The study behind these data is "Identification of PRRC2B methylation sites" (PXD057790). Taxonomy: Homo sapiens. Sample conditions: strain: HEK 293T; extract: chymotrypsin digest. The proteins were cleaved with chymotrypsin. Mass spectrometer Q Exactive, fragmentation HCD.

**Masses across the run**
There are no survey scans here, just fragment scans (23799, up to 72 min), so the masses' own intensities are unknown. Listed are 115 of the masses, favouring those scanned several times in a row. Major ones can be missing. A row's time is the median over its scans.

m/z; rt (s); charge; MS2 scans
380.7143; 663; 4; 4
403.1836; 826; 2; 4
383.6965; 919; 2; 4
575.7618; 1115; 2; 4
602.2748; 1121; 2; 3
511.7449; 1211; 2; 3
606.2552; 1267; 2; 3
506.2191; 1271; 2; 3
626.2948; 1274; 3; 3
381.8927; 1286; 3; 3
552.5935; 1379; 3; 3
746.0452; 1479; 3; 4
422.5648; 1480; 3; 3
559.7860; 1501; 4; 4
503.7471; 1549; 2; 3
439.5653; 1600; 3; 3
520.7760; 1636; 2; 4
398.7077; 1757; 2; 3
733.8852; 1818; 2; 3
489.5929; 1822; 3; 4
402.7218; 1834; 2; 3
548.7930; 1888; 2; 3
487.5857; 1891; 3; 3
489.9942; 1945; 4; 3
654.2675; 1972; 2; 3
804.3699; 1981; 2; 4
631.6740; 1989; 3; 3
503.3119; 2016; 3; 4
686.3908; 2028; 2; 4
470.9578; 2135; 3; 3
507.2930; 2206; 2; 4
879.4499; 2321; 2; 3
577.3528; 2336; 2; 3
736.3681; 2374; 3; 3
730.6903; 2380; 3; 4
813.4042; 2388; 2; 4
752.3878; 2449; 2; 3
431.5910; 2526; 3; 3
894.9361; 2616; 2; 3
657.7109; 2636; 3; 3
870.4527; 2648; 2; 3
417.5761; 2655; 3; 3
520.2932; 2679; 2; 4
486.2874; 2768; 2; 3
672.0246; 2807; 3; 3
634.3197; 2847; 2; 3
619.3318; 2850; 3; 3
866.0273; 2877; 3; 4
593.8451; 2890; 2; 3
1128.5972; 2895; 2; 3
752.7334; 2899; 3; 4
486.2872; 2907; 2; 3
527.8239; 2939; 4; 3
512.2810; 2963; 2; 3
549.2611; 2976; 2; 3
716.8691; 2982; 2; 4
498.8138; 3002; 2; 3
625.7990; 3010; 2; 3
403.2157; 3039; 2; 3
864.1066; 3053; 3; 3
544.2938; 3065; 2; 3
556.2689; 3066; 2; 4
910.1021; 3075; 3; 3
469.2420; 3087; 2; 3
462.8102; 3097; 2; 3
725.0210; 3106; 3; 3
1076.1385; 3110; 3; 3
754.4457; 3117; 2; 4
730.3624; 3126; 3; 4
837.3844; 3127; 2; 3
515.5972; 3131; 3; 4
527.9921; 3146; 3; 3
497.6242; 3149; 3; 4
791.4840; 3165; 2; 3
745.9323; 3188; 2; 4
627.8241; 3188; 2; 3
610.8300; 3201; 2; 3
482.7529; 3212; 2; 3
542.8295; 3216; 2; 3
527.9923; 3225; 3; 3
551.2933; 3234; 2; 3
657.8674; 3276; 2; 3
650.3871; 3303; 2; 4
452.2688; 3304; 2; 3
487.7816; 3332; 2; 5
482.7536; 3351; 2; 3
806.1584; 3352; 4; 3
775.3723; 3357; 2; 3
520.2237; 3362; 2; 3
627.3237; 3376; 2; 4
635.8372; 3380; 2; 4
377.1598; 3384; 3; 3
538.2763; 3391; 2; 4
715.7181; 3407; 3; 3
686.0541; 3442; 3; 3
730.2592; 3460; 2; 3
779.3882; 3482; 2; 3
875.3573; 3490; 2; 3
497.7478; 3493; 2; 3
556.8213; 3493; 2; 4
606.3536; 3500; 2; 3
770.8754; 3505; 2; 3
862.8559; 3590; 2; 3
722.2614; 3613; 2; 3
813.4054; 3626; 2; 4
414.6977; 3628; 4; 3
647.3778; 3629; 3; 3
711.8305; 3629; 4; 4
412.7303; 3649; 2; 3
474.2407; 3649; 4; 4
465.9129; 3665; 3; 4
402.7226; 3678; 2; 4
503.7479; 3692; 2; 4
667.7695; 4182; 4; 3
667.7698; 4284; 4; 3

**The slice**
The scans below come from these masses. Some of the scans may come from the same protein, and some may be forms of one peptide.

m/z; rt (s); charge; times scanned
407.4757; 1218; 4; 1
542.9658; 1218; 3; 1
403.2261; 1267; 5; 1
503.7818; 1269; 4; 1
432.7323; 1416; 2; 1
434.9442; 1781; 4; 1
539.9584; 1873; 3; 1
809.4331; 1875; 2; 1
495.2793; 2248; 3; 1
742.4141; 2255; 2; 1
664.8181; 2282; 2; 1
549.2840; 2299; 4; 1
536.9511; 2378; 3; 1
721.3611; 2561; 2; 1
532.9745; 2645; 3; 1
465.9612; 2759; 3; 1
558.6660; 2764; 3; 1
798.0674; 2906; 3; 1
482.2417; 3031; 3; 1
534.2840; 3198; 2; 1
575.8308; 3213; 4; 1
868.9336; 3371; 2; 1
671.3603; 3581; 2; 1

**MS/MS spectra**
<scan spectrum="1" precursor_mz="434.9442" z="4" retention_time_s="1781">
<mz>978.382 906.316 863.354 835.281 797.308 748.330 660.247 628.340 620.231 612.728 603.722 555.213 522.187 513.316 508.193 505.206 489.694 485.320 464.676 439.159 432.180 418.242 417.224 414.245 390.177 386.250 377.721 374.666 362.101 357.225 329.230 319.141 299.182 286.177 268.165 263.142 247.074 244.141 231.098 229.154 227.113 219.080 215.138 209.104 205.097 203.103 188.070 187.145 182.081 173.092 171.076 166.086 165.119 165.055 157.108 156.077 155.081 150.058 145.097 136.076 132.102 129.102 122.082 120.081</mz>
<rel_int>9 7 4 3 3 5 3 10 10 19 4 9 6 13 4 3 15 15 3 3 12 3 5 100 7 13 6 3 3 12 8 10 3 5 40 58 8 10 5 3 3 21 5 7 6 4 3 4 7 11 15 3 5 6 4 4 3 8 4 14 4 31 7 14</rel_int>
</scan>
First choice: RSLGVDMDDKDDAHY
Chance of being right: 0.99
From: GTP-binding protein 4 (GTPBP4, Q9BZE4)
What each peak is: {"immonium Y": 136.076, "y1": 182.081, "int. AH": 209.104, "int. DM-CO": 219.080, "b2-NH3": 227.113, "b2": 244.141, "int. DM": 247.074, "y2": 319.141, "a3": 329.230, "b3": 357.225, "int. DMD": 362.101, "y6 2+": 374.666, "a4": 386.250, "y3": 390.177, "b4": 414.245, "y7 2+": 432.180, "int. DDAH": 439.159, "a5": 485.320, "y8 2+": 489.694, "y4": 505.206, "b5": 513.316, "y9 2+": 555.213, "y10-H2O 2+": 603.722, "y10 2+": 612.728, "y5": 620.231, "b6": 628.340, "y6": 748.330, "y7": 863.354, "y8": 978.382}

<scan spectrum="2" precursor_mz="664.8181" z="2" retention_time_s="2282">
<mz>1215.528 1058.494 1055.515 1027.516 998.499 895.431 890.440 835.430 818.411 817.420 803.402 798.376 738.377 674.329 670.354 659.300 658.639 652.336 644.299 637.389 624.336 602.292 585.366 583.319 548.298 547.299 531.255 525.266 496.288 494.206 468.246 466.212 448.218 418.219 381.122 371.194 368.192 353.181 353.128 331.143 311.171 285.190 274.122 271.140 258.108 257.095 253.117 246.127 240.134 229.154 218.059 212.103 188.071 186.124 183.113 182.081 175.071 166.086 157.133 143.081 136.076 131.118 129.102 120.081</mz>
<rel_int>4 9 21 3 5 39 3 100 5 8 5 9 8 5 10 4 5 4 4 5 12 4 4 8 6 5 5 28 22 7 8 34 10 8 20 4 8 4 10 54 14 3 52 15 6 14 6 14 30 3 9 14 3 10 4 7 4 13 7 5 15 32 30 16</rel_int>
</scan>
First choice: LC[Carbamidomethyl]GYPNVGKSSF
Chance of being right: 0.99
From: GTP-binding protein 4 (GTPBP4, Q9BZE4)
What each peak is: {"immonium F": 120.081, "immonium Y": 136.076, "y1": 166.086, "int. SS": 175.071, "int. GK": 186.124, "int. PN": 212.103, "int. C[Carbamidomethyl]G": 218.059, "a2": 246.127, "y2": 253.117, "int. NVG": 271.140, "b2": 274.122, "int. VGK": 285.190, "int. PNV": 311.171, "b3": 331.143, "int. PNVG": 368.192, "int. C[Carbamidomethyl]GY": 381.122, "y8 2+": 418.219, "a4": 466.212, "y4": 468.246, "b4": 494.206, "int. PNVGK": 496.288, "y5": 525.266, "int. PNVGKS": 583.319, "y6": 624.336, "y7": 738.377, "y8-H2O": 817.420, "y8-NH3": 818.411, "y8": 835.430, "y9": 998.499, "y10": 1055.515}

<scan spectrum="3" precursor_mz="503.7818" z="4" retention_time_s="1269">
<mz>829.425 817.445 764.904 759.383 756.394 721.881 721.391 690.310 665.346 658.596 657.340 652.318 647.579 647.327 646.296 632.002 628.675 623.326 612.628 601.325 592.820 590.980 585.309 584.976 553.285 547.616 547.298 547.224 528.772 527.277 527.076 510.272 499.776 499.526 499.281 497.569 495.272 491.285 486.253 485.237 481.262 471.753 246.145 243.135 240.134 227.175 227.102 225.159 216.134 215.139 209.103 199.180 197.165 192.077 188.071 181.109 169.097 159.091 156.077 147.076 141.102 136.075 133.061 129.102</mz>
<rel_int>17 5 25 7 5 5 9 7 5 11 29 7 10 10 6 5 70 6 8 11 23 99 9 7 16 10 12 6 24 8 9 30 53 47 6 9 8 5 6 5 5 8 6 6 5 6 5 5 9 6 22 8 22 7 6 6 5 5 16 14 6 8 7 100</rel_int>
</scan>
First choice: KILESKEKNTQGPRMPR
Chance of being right: 0.99
From: GTP-binding protein 4 (GTPBP4, Q9BZE4)
What each peak is: {"int. IL-CO": 199.180, "int. LE-CO": 215.139, "int. SK": 216.134, "b2-NH3": 225.159, "int. IL": 227.175, "int. LE": 243.135, "y8 2+": 471.753, "y12 3+": 481.262, "precursor-H2O 4+": 499.281, "precursor-NH3 4+": 499.526, "precursor-NH3 4+ isotope": 499.776, "y13 3+": 510.272, "y9 2+": 528.772, "y14 3+": 553.285, "y15 3+": 590.980, "y10 2+": 592.820, "y16 3+": 628.675, "y11 2+": 657.340, "y12 2+": 721.391, "y13-NH3 2+": 756.394, "y13 2+": 764.904, "y14 2+": 829.425}

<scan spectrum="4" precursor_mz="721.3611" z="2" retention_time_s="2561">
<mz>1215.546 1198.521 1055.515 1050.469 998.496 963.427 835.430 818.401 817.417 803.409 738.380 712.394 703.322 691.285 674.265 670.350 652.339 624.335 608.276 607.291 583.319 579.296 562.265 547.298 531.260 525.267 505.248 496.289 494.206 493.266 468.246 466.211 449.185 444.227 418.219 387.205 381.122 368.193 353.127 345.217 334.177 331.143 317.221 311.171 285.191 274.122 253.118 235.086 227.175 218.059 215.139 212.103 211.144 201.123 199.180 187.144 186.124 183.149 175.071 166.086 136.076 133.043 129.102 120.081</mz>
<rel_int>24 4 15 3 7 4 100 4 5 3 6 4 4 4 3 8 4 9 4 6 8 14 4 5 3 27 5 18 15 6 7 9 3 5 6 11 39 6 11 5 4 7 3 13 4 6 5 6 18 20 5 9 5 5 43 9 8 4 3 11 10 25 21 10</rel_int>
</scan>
Compared with scan 2, the neutral mass is about 113.09 Da heavier. Recurring here: scan 2's y4, y5, y6, y7, y8, y8 2+, y9 and y10. Shifted by that mass: that scan's b2 to 387.205 (b3 here), b3 to 444.227 (b4 here), b4 to 607.291 (b5 here).
First choice: LLC[Carbamidomethyl]GYPNVGKSSF
Chance of being right: 0.99
From: GTP-binding protein 4 (GTPBP4, Q9BZE4)
What each peak is: {"immonium F": 120.081, "immonium C(cam)": 133.043, "immonium Y": 136.076, "y1": 166.086, "int. SS": 175.071, "int. GK": 186.124, "a2": 199.180, "int. PN": 212.103, "int. C[Carbamidomethyl]G": 218.059, "b2": 227.175, "y2": 253.118, "int. LC[Carbamidomethyl]": 274.122, "int. VGK": 285.191, "int. PNV": 311.171, "int. LC[Carbamidomethyl]G": 331.143, "int. PNVG": 368.193, "int. C[Carbamidomethyl]GY": 381.122, "b3": 387.205, "y8 2+": 418.219, "b4": 444.227, "y4": 468.246, "int. LC[Carbamidomethyl]GY": 494.206, "int. PNVGK": 496.289, "y5": 525.267, "a5": 579.296, "int. PNVGKS": 583.319, "b5": 607.291, "y11 2+": 608.276, "y6": 624.335, "y7": 738.380, "y8-H2O": 817.417, "y8": 835.430, "y9": 998.496, "y10": 1055.515, "y11-NH3": 1198.521, "y11": 1215.546}

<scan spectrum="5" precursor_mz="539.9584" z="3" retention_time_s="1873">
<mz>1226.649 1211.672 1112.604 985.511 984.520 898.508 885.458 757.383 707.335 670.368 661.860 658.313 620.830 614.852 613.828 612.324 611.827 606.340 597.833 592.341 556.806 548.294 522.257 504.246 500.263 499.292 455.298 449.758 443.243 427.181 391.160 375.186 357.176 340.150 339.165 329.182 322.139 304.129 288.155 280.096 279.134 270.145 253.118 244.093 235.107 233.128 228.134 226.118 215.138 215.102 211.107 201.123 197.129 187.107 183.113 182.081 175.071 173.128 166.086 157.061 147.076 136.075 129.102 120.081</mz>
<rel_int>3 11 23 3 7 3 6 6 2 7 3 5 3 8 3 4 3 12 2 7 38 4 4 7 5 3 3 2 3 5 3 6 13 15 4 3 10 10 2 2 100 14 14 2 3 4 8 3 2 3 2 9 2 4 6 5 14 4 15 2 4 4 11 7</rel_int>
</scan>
First choice: INKVTRADVDVQPY
Chance of being right: 0.99
From: GTP-binding protein 4 (GTPBP4, Q9BZE4)
What each peak is: {"immonium Y": 136.075, "int. VT-CO": 173.128, "y1": 182.081, "int. VT-H2O": 183.113, "int. DV-CO": 187.107, "int. VT": 201.123, "b2-NH3": 211.107, "int. DV": 215.102, "int. QP": 226.118, "b2": 228.134, "y2": 279.134, "b8 2+": 449.758, "b4": 455.298, "b9 2+": 499.292, "b10-NH3 2+": 548.294, "b10 2+": 556.806, "b11-NH3 2+": 597.833, "b11 2+": 606.340, "b12-NH3 2+": 661.860, "b12 2+": 670.368, "b8": 898.508, "b10": 1112.604, "b11": 1211.672}

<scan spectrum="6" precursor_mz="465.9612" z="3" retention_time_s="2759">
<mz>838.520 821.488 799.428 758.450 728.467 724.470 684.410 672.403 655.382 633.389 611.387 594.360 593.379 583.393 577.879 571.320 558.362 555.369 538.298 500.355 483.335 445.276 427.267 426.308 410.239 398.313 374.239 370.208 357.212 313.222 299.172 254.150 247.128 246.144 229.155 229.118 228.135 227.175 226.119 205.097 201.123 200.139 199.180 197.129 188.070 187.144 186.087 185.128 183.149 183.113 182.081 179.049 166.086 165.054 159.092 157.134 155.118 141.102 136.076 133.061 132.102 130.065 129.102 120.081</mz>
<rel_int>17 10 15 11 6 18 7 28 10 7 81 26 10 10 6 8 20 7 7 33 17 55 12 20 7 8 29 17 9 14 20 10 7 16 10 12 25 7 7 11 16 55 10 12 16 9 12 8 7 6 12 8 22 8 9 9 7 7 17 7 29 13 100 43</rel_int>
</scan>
First choice: KLALGQINIAKNL
Chance of being right: 0.98
From: GTP-binding protein 4 (GTPBP4, Q9BZE4)
What each peak is: {"y1": 132.102, "y2-H2O": 228.135, "y2-NH3": 229.118, "y2": 246.144, "int. LGQ": 299.172, "b3": 313.222, "y3-NH3": 357.212, "int. ALGQ": 370.208, "y3": 374.239, "a4": 398.313, "b4": 426.308, "y4-H2O": 427.267, "y4": 445.276, "b5": 483.335, "y5": 558.362, "a6": 583.393, "b6-H2O": 593.379, "b6-NH3": 594.360, "b6": 611.387, "y6-NH3": 655.382, "y6": 672.403, "b7": 724.470, "b8-NH3": 821.488, "b8": 838.520}

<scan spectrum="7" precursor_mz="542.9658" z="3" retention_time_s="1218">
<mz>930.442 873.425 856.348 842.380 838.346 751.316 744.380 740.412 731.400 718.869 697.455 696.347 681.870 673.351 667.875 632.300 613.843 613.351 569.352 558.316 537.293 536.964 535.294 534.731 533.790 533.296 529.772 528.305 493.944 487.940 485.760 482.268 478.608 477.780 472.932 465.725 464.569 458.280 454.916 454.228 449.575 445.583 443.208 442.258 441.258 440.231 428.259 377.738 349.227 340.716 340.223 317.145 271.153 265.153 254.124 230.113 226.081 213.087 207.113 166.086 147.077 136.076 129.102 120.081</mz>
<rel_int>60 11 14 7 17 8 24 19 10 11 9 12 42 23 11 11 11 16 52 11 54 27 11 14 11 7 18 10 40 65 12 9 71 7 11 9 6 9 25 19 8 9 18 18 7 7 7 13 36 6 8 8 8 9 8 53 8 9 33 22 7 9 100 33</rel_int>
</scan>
First choice: NRLGKKGEADRHVF
Chance of being right: 0.99
From: GTP-binding protein 4 (GTPBP4, Q9BZE4)
What each peak is: {"immonium F": 120.081, "y1": 166.086, "b2-NH3": 254.124, "y2": 265.153, "b2": 271.153, "b6-H2O 2+": 340.223, "b6-NH3 2+": 340.716, "b6 2+": 349.227, "b7 2+": 377.738, "b4": 441.258, "b8 2+": 442.258, "y8 2+": 465.725, "b9 2+": 477.780, "y9 2+": 529.772, "b10 2+": 535.294, "precursor-H2O 3+": 536.964, "precursor-NH3 3+": 537.293, "y4": 558.316, "b5": 569.352, "b11 2+": 613.351, "y5": 673.351, "b12 2+": 681.870, "b6": 697.455, "b13 2+": 731.400, "y6": 744.380, "y7": 873.425, "y8": 930.442}

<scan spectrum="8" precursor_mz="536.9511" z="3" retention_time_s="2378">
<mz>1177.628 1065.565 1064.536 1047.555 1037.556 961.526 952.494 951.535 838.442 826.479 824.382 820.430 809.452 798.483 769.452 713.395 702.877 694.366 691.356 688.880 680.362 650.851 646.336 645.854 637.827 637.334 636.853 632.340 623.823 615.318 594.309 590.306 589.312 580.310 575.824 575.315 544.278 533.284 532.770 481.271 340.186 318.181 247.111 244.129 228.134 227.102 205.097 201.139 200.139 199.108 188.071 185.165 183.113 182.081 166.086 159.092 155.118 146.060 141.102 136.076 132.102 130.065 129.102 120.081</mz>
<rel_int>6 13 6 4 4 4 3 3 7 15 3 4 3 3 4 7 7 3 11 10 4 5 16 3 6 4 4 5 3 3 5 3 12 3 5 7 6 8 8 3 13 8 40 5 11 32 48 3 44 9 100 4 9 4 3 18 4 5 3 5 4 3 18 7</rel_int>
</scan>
First choice: NLSEKHDKIPEIW
Chance of being right: 0.99
From: GTP-binding protein 4 (GTPBP4, Q9BZE4)
What each peak is: {"immonium W": 159.092, "a2": 200.139, "y1": 205.097, "b2": 228.134, "y2": 318.181, "int. IPE": 340.186, "b9 2+": 533.284, "y4": 544.278, "b11-H2O 2+": 637.334, "b11-NH3 2+": 637.827, "b11 2+": 646.336, "y11 2+": 691.356, "b12-NH3 2+": 694.366, "b12 2+": 702.877, "b7": 824.382, "b8": 952.494, "y8": 1037.556, "b9-H2O": 1047.555, "b9": 1065.565}

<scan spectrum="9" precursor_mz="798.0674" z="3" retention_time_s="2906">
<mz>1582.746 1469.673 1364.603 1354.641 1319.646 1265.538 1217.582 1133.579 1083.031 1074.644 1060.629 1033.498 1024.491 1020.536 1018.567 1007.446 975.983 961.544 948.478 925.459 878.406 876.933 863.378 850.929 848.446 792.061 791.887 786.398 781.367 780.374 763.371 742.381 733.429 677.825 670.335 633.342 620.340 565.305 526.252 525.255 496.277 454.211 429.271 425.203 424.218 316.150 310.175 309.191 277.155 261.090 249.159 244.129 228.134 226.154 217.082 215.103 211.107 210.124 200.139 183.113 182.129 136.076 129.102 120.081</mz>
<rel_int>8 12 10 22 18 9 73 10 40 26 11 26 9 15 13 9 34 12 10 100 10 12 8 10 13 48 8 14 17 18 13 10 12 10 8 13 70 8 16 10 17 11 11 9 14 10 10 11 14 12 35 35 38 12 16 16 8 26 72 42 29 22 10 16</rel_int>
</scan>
First choice: QVVDTPGILDHPLEDRNTIEM
Chance of being right: 0.99
From: GTP-binding protein 4 (GTPBP4, Q9BZE4)
What each peak is: {"a2": 200.139, "b2-H2O": 210.124, "b2-NH3": 211.107, "int. VD": 215.103, "int. DT": 217.082, "b2": 228.134, "y2-H2O": 261.090, "b3-H2O": 309.191, "b3-NH3": 310.175, "int. VDT": 316.150, "b4-H2O": 424.218, "b4-NH3": 425.203, "int. PGILD": 496.277, "b5-NH3": 526.252, "y11 2+": 677.825, "y6": 763.371, "y13 2+": 791.887, "precursor-H2O 3+": 792.061, "y15 2+": 876.933, "y7": 878.406, "y16 2+": 925.459, "y17 2+": 975.983, "y8": 1007.446, "b10-H2O": 1020.536, "y18-H2O 2+": 1024.491, "y18 2+": 1033.498, "y19 2+": 1083.031, "y10": 1217.582, "y11": 1354.641, "y12": 1469.673, "y13": 1582.746}

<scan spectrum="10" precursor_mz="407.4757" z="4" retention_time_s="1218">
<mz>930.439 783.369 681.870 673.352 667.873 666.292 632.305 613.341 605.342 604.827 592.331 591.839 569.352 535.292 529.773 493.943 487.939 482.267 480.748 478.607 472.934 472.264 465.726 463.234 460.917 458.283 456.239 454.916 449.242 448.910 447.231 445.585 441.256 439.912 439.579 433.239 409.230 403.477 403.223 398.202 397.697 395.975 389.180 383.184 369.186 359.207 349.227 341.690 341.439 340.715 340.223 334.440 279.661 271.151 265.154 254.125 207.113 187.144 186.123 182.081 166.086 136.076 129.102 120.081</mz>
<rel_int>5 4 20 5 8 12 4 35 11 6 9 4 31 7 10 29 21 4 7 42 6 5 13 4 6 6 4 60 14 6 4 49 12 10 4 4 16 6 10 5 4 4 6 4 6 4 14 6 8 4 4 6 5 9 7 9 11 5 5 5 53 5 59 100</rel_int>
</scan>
The same neutral mass as scan 7, at another charge and at about the same time. Recurring here: scan 7's b10 2+, b11 2+, b12 2+, y1, y2, y8, y8 2+ and y9 2+.
First choice: NRLGKKGEADRHVF
Chance of being right: 0.99
From: GTP-binding protein 4 (GTPBP4, Q9BZE4)
What each peak is: {"immonium F": 120.081, "y1": 166.086, "int. GK": 186.123, "b2-NH3": 254.125, "y2": 265.154, "b2": 271.151, "y4 2+": 279.661, "b6-H2O 2+": 340.223, "b6-NH3 2+": 340.715, "b6 2+": 349.227, "precursor-NH3 4+": 403.223, "precursor-NH3 4+ isotope": 403.477, "b11 3+": 409.230, "b4": 441.256, "b12 3+": 454.916, "y8 2+": 465.726, "b13 3+": 487.939, "y9 2+": 529.773, "b10 2+": 535.292, "b5": 569.352, "b11-NH3 2+": 604.827, "b11 2+": 613.341, "b12 2+": 681.870, "y8": 930.439}

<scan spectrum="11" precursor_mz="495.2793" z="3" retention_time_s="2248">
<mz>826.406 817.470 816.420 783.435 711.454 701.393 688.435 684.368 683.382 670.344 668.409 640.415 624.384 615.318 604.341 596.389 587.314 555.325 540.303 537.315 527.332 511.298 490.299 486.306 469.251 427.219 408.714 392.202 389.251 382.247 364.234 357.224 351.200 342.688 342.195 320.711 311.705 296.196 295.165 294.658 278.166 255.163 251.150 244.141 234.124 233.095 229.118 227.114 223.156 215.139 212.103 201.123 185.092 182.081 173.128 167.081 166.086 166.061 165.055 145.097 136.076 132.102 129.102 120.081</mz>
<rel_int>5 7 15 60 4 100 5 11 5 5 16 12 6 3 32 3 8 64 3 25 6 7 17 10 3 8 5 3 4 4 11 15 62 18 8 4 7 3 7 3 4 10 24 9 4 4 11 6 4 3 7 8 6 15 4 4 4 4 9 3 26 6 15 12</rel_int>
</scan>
First choice: SRLPTIDPNTRTL
Chance of being right: 0.99
From: GTP-binding protein 4 (GTPBP4, Q9BZE4)
What each peak is: {"y1": 132.102, "int. ID-CO": 201.123, "int. PN": 212.103, "y2-H2O": 215.139, "b2-NH3": 227.114, "int. ID": 229.118, "b2": 244.141, "b5 2+": 278.166, "y6-H2O 2+": 342.195, "y6-NH3 2+": 342.688, "y6 2+": 351.200, "b3": 357.224, "y3": 389.251, "y7 2+": 408.714, "int. PTID": 427.219, "int. PNTR": 469.251, "y4": 490.299, "a5": 527.332, "b5-H2O": 537.315, "b5": 555.325, "y5-NH3": 587.314, "y5": 604.341, "a6": 640.415, "b6": 668.409, "y6-H2O": 683.382, "y6-NH3": 684.368, "y6": 701.393, "b7": 783.435, "y7": 816.420}

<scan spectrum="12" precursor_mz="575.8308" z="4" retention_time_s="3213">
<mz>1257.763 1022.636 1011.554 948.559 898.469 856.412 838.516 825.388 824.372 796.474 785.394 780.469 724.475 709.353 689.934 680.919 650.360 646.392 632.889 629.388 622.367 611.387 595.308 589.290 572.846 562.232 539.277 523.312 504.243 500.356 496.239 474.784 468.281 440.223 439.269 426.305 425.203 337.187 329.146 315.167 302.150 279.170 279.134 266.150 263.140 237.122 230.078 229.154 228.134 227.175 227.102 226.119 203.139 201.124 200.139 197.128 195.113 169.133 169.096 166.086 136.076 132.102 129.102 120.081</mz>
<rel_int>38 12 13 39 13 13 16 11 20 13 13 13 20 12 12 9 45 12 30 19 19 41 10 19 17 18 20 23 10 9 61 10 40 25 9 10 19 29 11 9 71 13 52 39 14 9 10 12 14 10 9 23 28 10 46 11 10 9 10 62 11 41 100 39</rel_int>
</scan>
Against scan 6, the neutral mass is about 904.43 Da heavier. Shared peaks include scan 6's b4, b6, b7 and b8.
First choice: KLALGQINIAKNLVDNVAKDY
Chance of being right: 0.99
From: GTP-binding protein 4 (GTPBP4, Q9BZE4)
What each peak is: {"immonium Y": 136.076, "y3": 425.203, "b4": 426.305, "y4": 496.239, "y5": 595.308, "b6": 611.387, "b12 2+": 632.889, "b13-NH3 2+": 680.919, "y6": 709.353, "b7": 724.475, "b15 2+": 796.474, "y7": 824.372, "b8": 838.516, "b10": 1022.636}

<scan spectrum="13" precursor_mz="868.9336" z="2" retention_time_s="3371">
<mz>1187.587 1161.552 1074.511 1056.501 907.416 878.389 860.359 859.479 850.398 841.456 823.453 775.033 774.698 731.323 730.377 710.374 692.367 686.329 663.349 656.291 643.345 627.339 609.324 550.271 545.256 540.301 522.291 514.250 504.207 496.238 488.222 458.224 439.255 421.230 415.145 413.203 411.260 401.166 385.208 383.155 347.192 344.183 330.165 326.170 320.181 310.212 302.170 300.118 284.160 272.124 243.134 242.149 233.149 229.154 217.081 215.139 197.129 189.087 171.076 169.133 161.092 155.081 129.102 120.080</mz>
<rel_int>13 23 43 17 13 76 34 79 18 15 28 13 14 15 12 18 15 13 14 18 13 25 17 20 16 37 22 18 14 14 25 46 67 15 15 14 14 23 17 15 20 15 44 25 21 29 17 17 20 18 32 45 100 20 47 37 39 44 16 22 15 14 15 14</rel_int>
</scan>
First choice: TDLQSEGFPVIETSTL
Chance of being right: 0.99
From: GTP-binding protein 4 (GTPBP4, Q9BZE4)
What each peak is: {"immonium F": 120.080, "int. PV-CO": 169.133, "a2": 189.087, "int. PV": 197.129, "y2-H2O": 215.139, "b2": 217.081, "y2": 233.149, "int. LQ": 242.149, "int. IE": 243.134, "a3": 302.170, "int. PVI": 310.212, "y3": 320.181, "int. IET-H2O": 326.170, "b3": 330.165, "int. IET": 344.183, "y4": 421.230, "int. PVIE": 439.255, "b4": 458.224, "int. PVIET": 540.301, "b5": 545.256, "y5": 550.271, "b6-H2O": 656.291, "y6": 663.349, "b7": 731.323, "a8": 850.398, "y8": 859.479, "b8": 878.389, "b10-H2O": 1056.501, "b10": 1074.511, "b11": 1187.587}

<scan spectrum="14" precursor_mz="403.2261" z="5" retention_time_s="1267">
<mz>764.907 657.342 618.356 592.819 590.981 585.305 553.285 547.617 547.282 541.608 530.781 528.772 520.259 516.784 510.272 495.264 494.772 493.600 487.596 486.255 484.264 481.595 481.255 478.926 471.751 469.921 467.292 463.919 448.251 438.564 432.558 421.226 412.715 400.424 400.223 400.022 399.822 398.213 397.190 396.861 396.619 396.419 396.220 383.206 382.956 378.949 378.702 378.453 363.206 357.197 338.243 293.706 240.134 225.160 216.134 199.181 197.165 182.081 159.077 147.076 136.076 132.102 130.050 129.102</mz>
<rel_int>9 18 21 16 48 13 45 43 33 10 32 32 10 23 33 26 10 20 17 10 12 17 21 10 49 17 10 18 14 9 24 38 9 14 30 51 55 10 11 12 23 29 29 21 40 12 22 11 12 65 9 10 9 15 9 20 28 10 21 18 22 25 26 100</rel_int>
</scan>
Same neutral mass as scan 3, in a different charge state and at about the same time. Recurring here: scan 3's y9 2+, y10 2+, y11 2+, y12 3+, y13 2+, y13 3+, y14 3+ and y15 3+.
First choice: KILESKEKNTQGPRMPR
Chance of being right: 0.99
From: GTP-binding protein 4 (GTPBP4, Q9BZE4)
What each peak is: {"b2-NH3": 225.160, "b3-NH3": 338.243, "y6 2+": 357.197, "precursor-NH3 5+": 399.822, "precursor-NH3 5+ isotope": 400.022, "precursor-NH3 5+ 2nd isotope": 400.223, "precursor-NH3 5+ 3rd isotope": 400.424, "y7-NH3 2+": 412.715, "y7 2+": 421.226, "y11 3+": 438.564, "b4-NH3": 467.292, "y8 2+": 471.751, "y12 3+": 481.255, "y13 3+": 510.272, "y9-NH3 2+": 520.259, "y9 2+": 528.772, "y14 3+": 553.285, "y15 3+": 590.981, "y10 2+": 592.819, "y11 2+": 657.342, "y13 2+": 764.907}

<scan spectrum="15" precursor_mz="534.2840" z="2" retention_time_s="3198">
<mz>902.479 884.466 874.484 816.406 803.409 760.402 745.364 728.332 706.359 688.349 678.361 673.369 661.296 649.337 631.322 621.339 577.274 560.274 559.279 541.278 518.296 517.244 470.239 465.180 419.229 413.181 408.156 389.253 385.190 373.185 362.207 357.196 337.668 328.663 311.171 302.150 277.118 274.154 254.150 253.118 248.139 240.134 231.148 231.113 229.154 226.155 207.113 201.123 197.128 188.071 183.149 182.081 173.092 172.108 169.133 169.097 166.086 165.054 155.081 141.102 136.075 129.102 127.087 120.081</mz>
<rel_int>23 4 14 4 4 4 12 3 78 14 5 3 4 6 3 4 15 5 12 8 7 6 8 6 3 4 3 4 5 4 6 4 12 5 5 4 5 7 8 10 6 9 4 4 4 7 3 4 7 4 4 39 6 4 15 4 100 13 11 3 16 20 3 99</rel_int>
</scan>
First choice: KIFEMGPVF
Chance of being right: 0.99
From: Cytochrome c oxidase subunit 2 (MT-CO2, P00403)
What each peak is: {"immonium F": 120.081, "int. GP-CO": 127.087, "int. GP": 155.081, "y1": 166.086, "int. PV-CO": 169.133, "int. PV": 197.128, "int. GPV": 254.150, "int. FE": 277.118, "y3": 362.207, "int. MGPV": 385.190, "b3": 389.253, "int. FEM": 408.156, "y4": 419.229, "int. FEMG": 465.180, "b4": 518.296, "a5": 621.339, "b5-H2O": 631.322, "b5": 649.337, "y6-H2O": 661.296, "a6": 678.361, "b6-H2O": 688.349, "b6": 706.359, "b7": 803.409, "a8": 874.484, "b8-H2O": 884.466, "b8": 902.479}
Another precursor seems to contribute: QFPGFPAAAY [z=2] - y1 182.081, y2 253.118, b3 373.185, b5 577.274, b7 745.364, b8 816.406

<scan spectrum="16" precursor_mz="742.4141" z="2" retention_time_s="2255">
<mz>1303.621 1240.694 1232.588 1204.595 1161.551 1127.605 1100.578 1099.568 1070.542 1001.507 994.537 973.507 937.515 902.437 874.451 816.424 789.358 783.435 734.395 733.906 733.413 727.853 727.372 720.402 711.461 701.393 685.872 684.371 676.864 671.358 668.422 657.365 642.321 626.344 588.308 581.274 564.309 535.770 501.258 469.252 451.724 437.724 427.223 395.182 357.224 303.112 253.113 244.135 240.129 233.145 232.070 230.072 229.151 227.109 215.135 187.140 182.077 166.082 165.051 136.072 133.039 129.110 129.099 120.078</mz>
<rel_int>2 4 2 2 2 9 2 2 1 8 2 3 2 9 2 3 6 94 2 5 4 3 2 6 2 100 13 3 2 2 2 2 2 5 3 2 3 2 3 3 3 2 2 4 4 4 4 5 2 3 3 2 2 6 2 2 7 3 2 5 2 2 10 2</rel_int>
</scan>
The same neutral mass as scan 11, at another charge and at about the same time. The peaks in common include scan 11's b3, b6, b7, y6 and y7.
First choice: SRLPTIDPNTRTL
Chance of being right: 0.99
From: GTP-binding protein 4 (GTPBP4, Q9BZE4)
What each peak is: {"b3": 357.224, "int. PNTR": 469.252, "y10 2+": 564.309, "b11 2+": 626.344, "b6": 668.422, "b12 2+": 676.864, "y6-NH3": 684.371, "y6": 701.393, "precursor-H2O 2+": 733.413, "precursor-NH3 2+": 733.906, "b7": 783.435, "y7": 816.424, "b9": 994.537, "y10": 1127.605, "y11": 1240.694}

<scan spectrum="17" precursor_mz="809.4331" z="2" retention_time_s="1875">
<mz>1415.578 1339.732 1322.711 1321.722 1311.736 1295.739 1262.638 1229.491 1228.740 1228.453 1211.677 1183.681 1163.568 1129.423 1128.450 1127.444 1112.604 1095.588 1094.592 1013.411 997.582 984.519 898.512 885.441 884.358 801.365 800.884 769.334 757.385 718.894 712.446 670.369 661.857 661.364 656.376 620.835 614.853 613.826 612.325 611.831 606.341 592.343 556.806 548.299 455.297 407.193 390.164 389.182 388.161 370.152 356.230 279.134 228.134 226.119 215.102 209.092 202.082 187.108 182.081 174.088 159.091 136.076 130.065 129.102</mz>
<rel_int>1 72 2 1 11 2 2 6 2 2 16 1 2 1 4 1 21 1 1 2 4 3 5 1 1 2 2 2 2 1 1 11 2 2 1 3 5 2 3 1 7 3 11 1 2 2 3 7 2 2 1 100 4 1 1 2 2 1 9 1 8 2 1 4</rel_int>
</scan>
The same neutral mass as scan 5, at another charge and at about the same time. Shared peaks include that scan's b8, b10, b10 2+, b11, b11 2+, b12 2+, y1 and y2.
First choice: INKVTRADVDVQPY
Chance of being right: 0.99
From: GTP-binding protein 4 (GTPBP4, Q9BZE4)
What each peak is: {"immonium Y": 136.076, "y1": 182.081, "int. DV-CO": 187.108, "int. DV": 215.102, "int. QP": 226.119, "b2": 228.134, "y2": 279.134, "b3": 356.230, "y3-H2O": 389.182, "y3-NH3": 390.164, "y3": 407.193, "b4": 455.297, "b10 2+": 556.806, "b11 2+": 606.341, "b12-H2O 2+": 661.364, "b12-NH3 2+": 661.857, "b12 2+": 670.369, "b6": 712.446, "b13 2+": 718.894, "b8": 898.512, "b9": 997.582, "b10-H2O": 1094.592, "b10-NH3": 1095.588, "b10": 1112.604, "y10": 1163.568, "a11": 1183.681, "b11": 1211.677, "y11": 1262.638, "a12": 1311.736, "b12-H2O": 1321.722, "b12-NH3": 1322.711, "b12": 1339.732}

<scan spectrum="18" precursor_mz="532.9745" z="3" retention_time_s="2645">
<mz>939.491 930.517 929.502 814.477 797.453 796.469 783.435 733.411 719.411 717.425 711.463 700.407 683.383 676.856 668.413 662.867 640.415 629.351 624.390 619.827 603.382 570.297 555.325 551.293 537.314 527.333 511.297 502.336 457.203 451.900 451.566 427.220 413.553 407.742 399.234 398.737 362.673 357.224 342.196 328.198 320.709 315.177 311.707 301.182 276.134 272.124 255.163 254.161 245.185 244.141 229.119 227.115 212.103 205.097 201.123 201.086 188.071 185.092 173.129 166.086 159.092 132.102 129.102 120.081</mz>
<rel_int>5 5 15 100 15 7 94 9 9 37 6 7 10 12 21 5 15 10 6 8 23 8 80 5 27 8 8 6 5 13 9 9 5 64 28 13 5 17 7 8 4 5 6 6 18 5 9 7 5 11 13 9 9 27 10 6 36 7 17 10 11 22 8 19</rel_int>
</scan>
Against scan 11, this peptide measures about 113.09 Da heavier. Recurring here: that scan's b2, b3, b5, b6, b7 and y1. Shifted by that mass, divided by the ion's charge: scan 11's y3 to 502.336 (y4 here), y4 to 603.382 (y5 here), y5 to 717.425 (y6 here), y6 to 814.477 (y7 here), y6 2+ to 407.742 (y7 2+ here).
First choice: SRLPTIDPNTRTLL
Chance of being right: 0.99
From: GTP-binding protein 4 (GTPBP4, Q9BZE4)
What each peak is: {"y1": 132.102, "int. ID-CO": 201.123, "int. PN": 212.103, "b2-NH3": 227.115, "int. ID": 229.119, "b2": 244.141, "y2": 245.185, "b3": 357.224, "y7-H2O 2+": 398.737, "y7 2+": 407.742, "int. PTID": 427.220, "y4": 502.336, "a5": 527.333, "b5-H2O": 537.314, "b5": 555.325, "int. PNTRT": 570.297, "y5": 603.382, "a6": 640.415, "b6": 668.413, "int. PNTRTL": 683.383, "y6": 717.425, "b13 2+": 733.411, "b7": 783.435, "y7-H2O": 796.469, "y7-NH3": 797.453, "y7": 814.477, "y8": 929.502}

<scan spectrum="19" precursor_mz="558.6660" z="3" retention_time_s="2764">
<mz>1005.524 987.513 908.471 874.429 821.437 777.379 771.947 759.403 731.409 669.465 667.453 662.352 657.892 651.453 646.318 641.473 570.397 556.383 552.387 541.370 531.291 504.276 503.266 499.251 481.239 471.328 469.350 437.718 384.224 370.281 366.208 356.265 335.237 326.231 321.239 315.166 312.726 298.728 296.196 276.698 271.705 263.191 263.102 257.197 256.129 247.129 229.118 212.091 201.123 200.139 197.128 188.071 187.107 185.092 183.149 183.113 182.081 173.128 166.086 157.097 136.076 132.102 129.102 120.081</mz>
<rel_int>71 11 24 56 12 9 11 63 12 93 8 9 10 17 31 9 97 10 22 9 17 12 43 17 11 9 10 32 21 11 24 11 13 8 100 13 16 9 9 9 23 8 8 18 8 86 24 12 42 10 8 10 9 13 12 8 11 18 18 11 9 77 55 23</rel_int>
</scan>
First choice: KKITVVPSAKDFIDL
Chance of being right: 0.99
From: GTP-binding protein 4 (GTPBP4, Q9BZE4)
What each peak is: {"immonium F": 120.081, "b2 2+": 129.102, "y1": 132.102, "int. PS-CO": 157.097, "int. TV-CO": 173.128, "int. TV-H2O": 183.113, "int. PS": 185.092, "int. VP": 197.128, "int. AK": 200.139, "int. TV": 201.123, "y2-H2O": 229.118, "y2": 247.129, "int. PSA": 256.129, "b2": 257.197, "int. DF": 263.102, "b5-H2O 2+": 276.698, "int. VVP": 296.196, "int. AKD": 315.166, "b6-H2O 2+": 326.231, "b6 2+": 335.237, "b3": 370.281, "int. PSAK": 384.224, "b4": 471.328, "int. PSAKD": 499.251, "y9 2+": 503.266, "b5-H2O": 552.387, "b5": 570.397, "a6": 641.473, "int. PSAKDF": 646.318, "b6-H2O": 651.453, "b12 2+": 657.892, "b6": 669.465, "b14 2+": 771.947, "y7": 821.437, "y8": 908.471, "y9-H2O": 987.513, "y9": 1005.524}

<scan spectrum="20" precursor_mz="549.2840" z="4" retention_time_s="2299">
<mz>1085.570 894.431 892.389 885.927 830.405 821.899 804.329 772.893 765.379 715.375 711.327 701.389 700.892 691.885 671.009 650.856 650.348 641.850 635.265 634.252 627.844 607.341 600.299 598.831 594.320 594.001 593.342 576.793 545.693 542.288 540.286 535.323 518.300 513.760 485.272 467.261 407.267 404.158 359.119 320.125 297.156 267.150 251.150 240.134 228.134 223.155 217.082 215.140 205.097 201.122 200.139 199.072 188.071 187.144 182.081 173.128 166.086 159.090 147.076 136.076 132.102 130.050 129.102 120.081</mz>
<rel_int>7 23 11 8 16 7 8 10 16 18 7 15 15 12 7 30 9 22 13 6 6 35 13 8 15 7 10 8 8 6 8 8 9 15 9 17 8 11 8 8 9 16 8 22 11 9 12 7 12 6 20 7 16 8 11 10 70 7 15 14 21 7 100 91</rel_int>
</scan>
First choice: KC[Carbamidomethyl]DVKRIAELSEDDQKIF
Chance of being right: 0.90
From: GTP-binding protein 4 (GTPBP4, Q9BZE4)
What each peak is: {"immonium F": 120.081, "y1": 166.086, "int. LS-CO": 173.128, "int. SE-H2O": 199.072, "int. LS": 201.122, "int. SE": 217.082, "int. DDQ": 359.119, "b3": 404.158, "y3": 407.267, "int. DQKI": 485.272, "y4-NH3": 518.300, "y4": 535.323, "b9-NH3 2+": 542.288, "b10-NH3 2+": 598.831, "b10 2+": 607.341, "b11-H2O 2+": 641.850, "y5": 650.348, "b11 2+": 650.856, "b12 2+": 715.375, "y6": 765.379, "b13 2+": 772.893, "b14-NH3 2+": 821.899, "b14 2+": 830.405, "b15-NH3 2+": 885.927, "y7": 894.431}

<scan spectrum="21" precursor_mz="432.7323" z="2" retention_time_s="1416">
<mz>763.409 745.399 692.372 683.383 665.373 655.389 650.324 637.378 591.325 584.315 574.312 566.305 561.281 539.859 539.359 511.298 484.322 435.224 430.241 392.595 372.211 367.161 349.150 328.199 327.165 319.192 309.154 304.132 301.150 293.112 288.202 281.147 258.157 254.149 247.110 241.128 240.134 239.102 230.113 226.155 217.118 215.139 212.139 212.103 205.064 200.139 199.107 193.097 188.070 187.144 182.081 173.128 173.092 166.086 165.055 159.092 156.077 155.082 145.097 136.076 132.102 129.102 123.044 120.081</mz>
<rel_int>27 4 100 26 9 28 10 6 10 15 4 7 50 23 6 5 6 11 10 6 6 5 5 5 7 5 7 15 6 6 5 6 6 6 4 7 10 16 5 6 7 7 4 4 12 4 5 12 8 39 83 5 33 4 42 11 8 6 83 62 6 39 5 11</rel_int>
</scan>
First choice: TATRPGVY
Chance of being right: 0.99
From: Cytochrome c oxidase subunit 2 (MT-CO2, P00403)
What each peak is: {"immonium Y": 136.076, "a2": 145.097, "b2-H2O": 155.082, "b2": 173.092, "y1": 182.081, "int. PGV": 254.149, "int. TR": 258.157, "y2": 281.147, "b4": 430.241, "y4": 435.224, "b6-H2O": 566.305, "b6": 584.315, "y5": 591.325, "a7": 655.389, "b7-H2O": 665.373, "b7": 683.383, "y6": 692.372, "y7-H2O": 745.399, "y7": 763.409}

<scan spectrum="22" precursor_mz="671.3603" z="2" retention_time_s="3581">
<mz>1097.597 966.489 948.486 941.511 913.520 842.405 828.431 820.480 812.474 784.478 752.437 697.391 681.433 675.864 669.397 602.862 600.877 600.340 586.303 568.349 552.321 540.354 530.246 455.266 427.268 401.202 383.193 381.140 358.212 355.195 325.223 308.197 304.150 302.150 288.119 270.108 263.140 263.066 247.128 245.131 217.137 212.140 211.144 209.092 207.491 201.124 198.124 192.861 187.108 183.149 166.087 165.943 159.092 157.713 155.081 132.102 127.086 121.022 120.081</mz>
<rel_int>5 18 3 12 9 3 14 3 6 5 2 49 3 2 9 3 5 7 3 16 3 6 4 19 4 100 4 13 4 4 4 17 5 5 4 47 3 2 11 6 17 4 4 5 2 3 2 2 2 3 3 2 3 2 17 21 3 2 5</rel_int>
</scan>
First choice: MLPPLFLEPGDL
Chance of being right: 0.99
From: Cytochrome c oxidase subunit 2 (MT-CO2, P00403)
What each peak is: {"immonium F": 120.081, "y1": 132.102, "a2": 217.137, "b2": 245.131, "y2": 247.128, "int. PGD": 270.108, "y3": 304.150, "int. LPP": 308.197, "int. PLF": 358.212, "y4-H2O": 383.193, "y4": 401.202, "int. PPLF": 455.266, "y5": 530.246, "b5": 552.321, "int. PPLFL": 568.349, "int. PLFLE": 600.340, "int. PPLFLE": 697.391, "a7": 784.478, "b7": 812.474, "a8": 913.520, "b8": 941.511}

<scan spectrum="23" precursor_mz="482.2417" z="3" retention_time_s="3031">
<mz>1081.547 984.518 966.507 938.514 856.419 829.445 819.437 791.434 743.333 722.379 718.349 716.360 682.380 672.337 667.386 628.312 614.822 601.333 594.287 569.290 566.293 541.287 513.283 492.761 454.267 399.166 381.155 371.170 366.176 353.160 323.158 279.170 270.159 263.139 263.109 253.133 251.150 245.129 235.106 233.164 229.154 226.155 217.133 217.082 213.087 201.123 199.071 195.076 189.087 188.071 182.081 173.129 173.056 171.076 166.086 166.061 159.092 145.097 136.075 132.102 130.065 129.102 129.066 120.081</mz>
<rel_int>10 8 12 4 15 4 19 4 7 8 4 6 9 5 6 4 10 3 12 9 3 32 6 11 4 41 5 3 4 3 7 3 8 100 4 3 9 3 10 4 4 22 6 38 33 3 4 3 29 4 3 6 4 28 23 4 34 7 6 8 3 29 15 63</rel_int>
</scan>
First choice: TDFPKLDDIHPF
Chance of being right: 0.99
From: GTP-binding protein 4 (GTPBP4, Q9BZE4)
What each peak is: {"immonium F": 120.081, "y1": 166.086, "a2": 189.087, "b2-H2O": 199.071, "b2": 217.082, "int. PK": 226.155, "y2-H2O": 245.129, "int. IH": 251.150, "y2": 263.139, "int. DIH": 366.176, "int. PKLD": 454.267, "y8 2+": 492.761, "y4": 513.283, "y9 2+": 541.287, "int. PKLDD": 569.290, "y10 2+": 614.822, "y5": 628.312, "y11 2+": 672.337, "int. PKLDDI": 682.380, "y6": 743.333, "y7": 856.419, "y8-H2O": 966.507, "y8": 984.518}

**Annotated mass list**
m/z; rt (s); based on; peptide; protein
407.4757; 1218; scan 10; NRLGKKGEADRHVF; GTPBP4
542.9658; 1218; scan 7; NRLGKKGEADRHVF; GTPBP4
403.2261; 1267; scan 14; KILESKEKNTQGPRMPR; GTPBP4
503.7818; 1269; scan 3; KILESKEKNTQGPRMPR; GTPBP4
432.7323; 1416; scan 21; TATRPGVY; MT-CO2
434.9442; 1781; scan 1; RSLGVDMDDKDDAHY; GTPBP4
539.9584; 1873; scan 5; INKVTRADVDVQPY; GTPBP4
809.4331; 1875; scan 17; INKVTRADVDVQPY; GTPBP4
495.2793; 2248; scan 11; SRLPTIDPNTRTL; GTPBP4
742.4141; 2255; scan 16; SRLPTIDPNTRTL; GTPBP4
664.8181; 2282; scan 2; LC[Carbamidomethyl]GYPNVGKSSF; GTPBP4
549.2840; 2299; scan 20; KC[Carbamidomethyl]DVKRIAELSEDDQKIF; GTPBP4
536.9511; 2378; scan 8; NLSEKHDKIPEIW; GTPBP4
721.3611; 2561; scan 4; LLC[Carbamidomethyl]GYPNVGKSSF; GTPBP4
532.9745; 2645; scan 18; SRLPTIDPNTRTLL; GTPBP4
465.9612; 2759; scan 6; KLALGQINIAKNL; GTPBP4
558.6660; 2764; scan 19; KKITVVPSAKDFIDL; GTPBP4
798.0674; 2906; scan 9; QVVDTPGILDHPLEDRNTIEM; GTPBP4
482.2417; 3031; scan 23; TDFPKLDDIHPF; GTPBP4
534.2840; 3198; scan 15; KIFEMGPVF; MT-CO2
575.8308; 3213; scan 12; KLALGQINIAKNLVDNVAKDY; GTPBP4
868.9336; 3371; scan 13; TDLQSEGFPVIETSTL; GTPBP4
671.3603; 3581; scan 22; MLPPLFLEPGDL; MT-CO2

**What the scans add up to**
- Scans 1, 2, 3, 4, 5, 6, 7, 8, 9, 10, 11, 12, 13, 14, 16, 17, 18, 19, 20 and 23: 16 peptides of GTP-binding protein 4 (GTPBP4, Q9BZE4). These scans cover residues 7-21, 67-78, 93-113, 159-198, 218-238, 290-323, 421-433, 494-510, 525-539 and 601-614 of its 634 residues.
- Scans 15, 21 and 22: 3 peptides of Cytochrome c oxidase subunit 2 (MT-CO2, P00403). These scans cover residues 122-133, 185-192 and 217-225 of its 227 residues.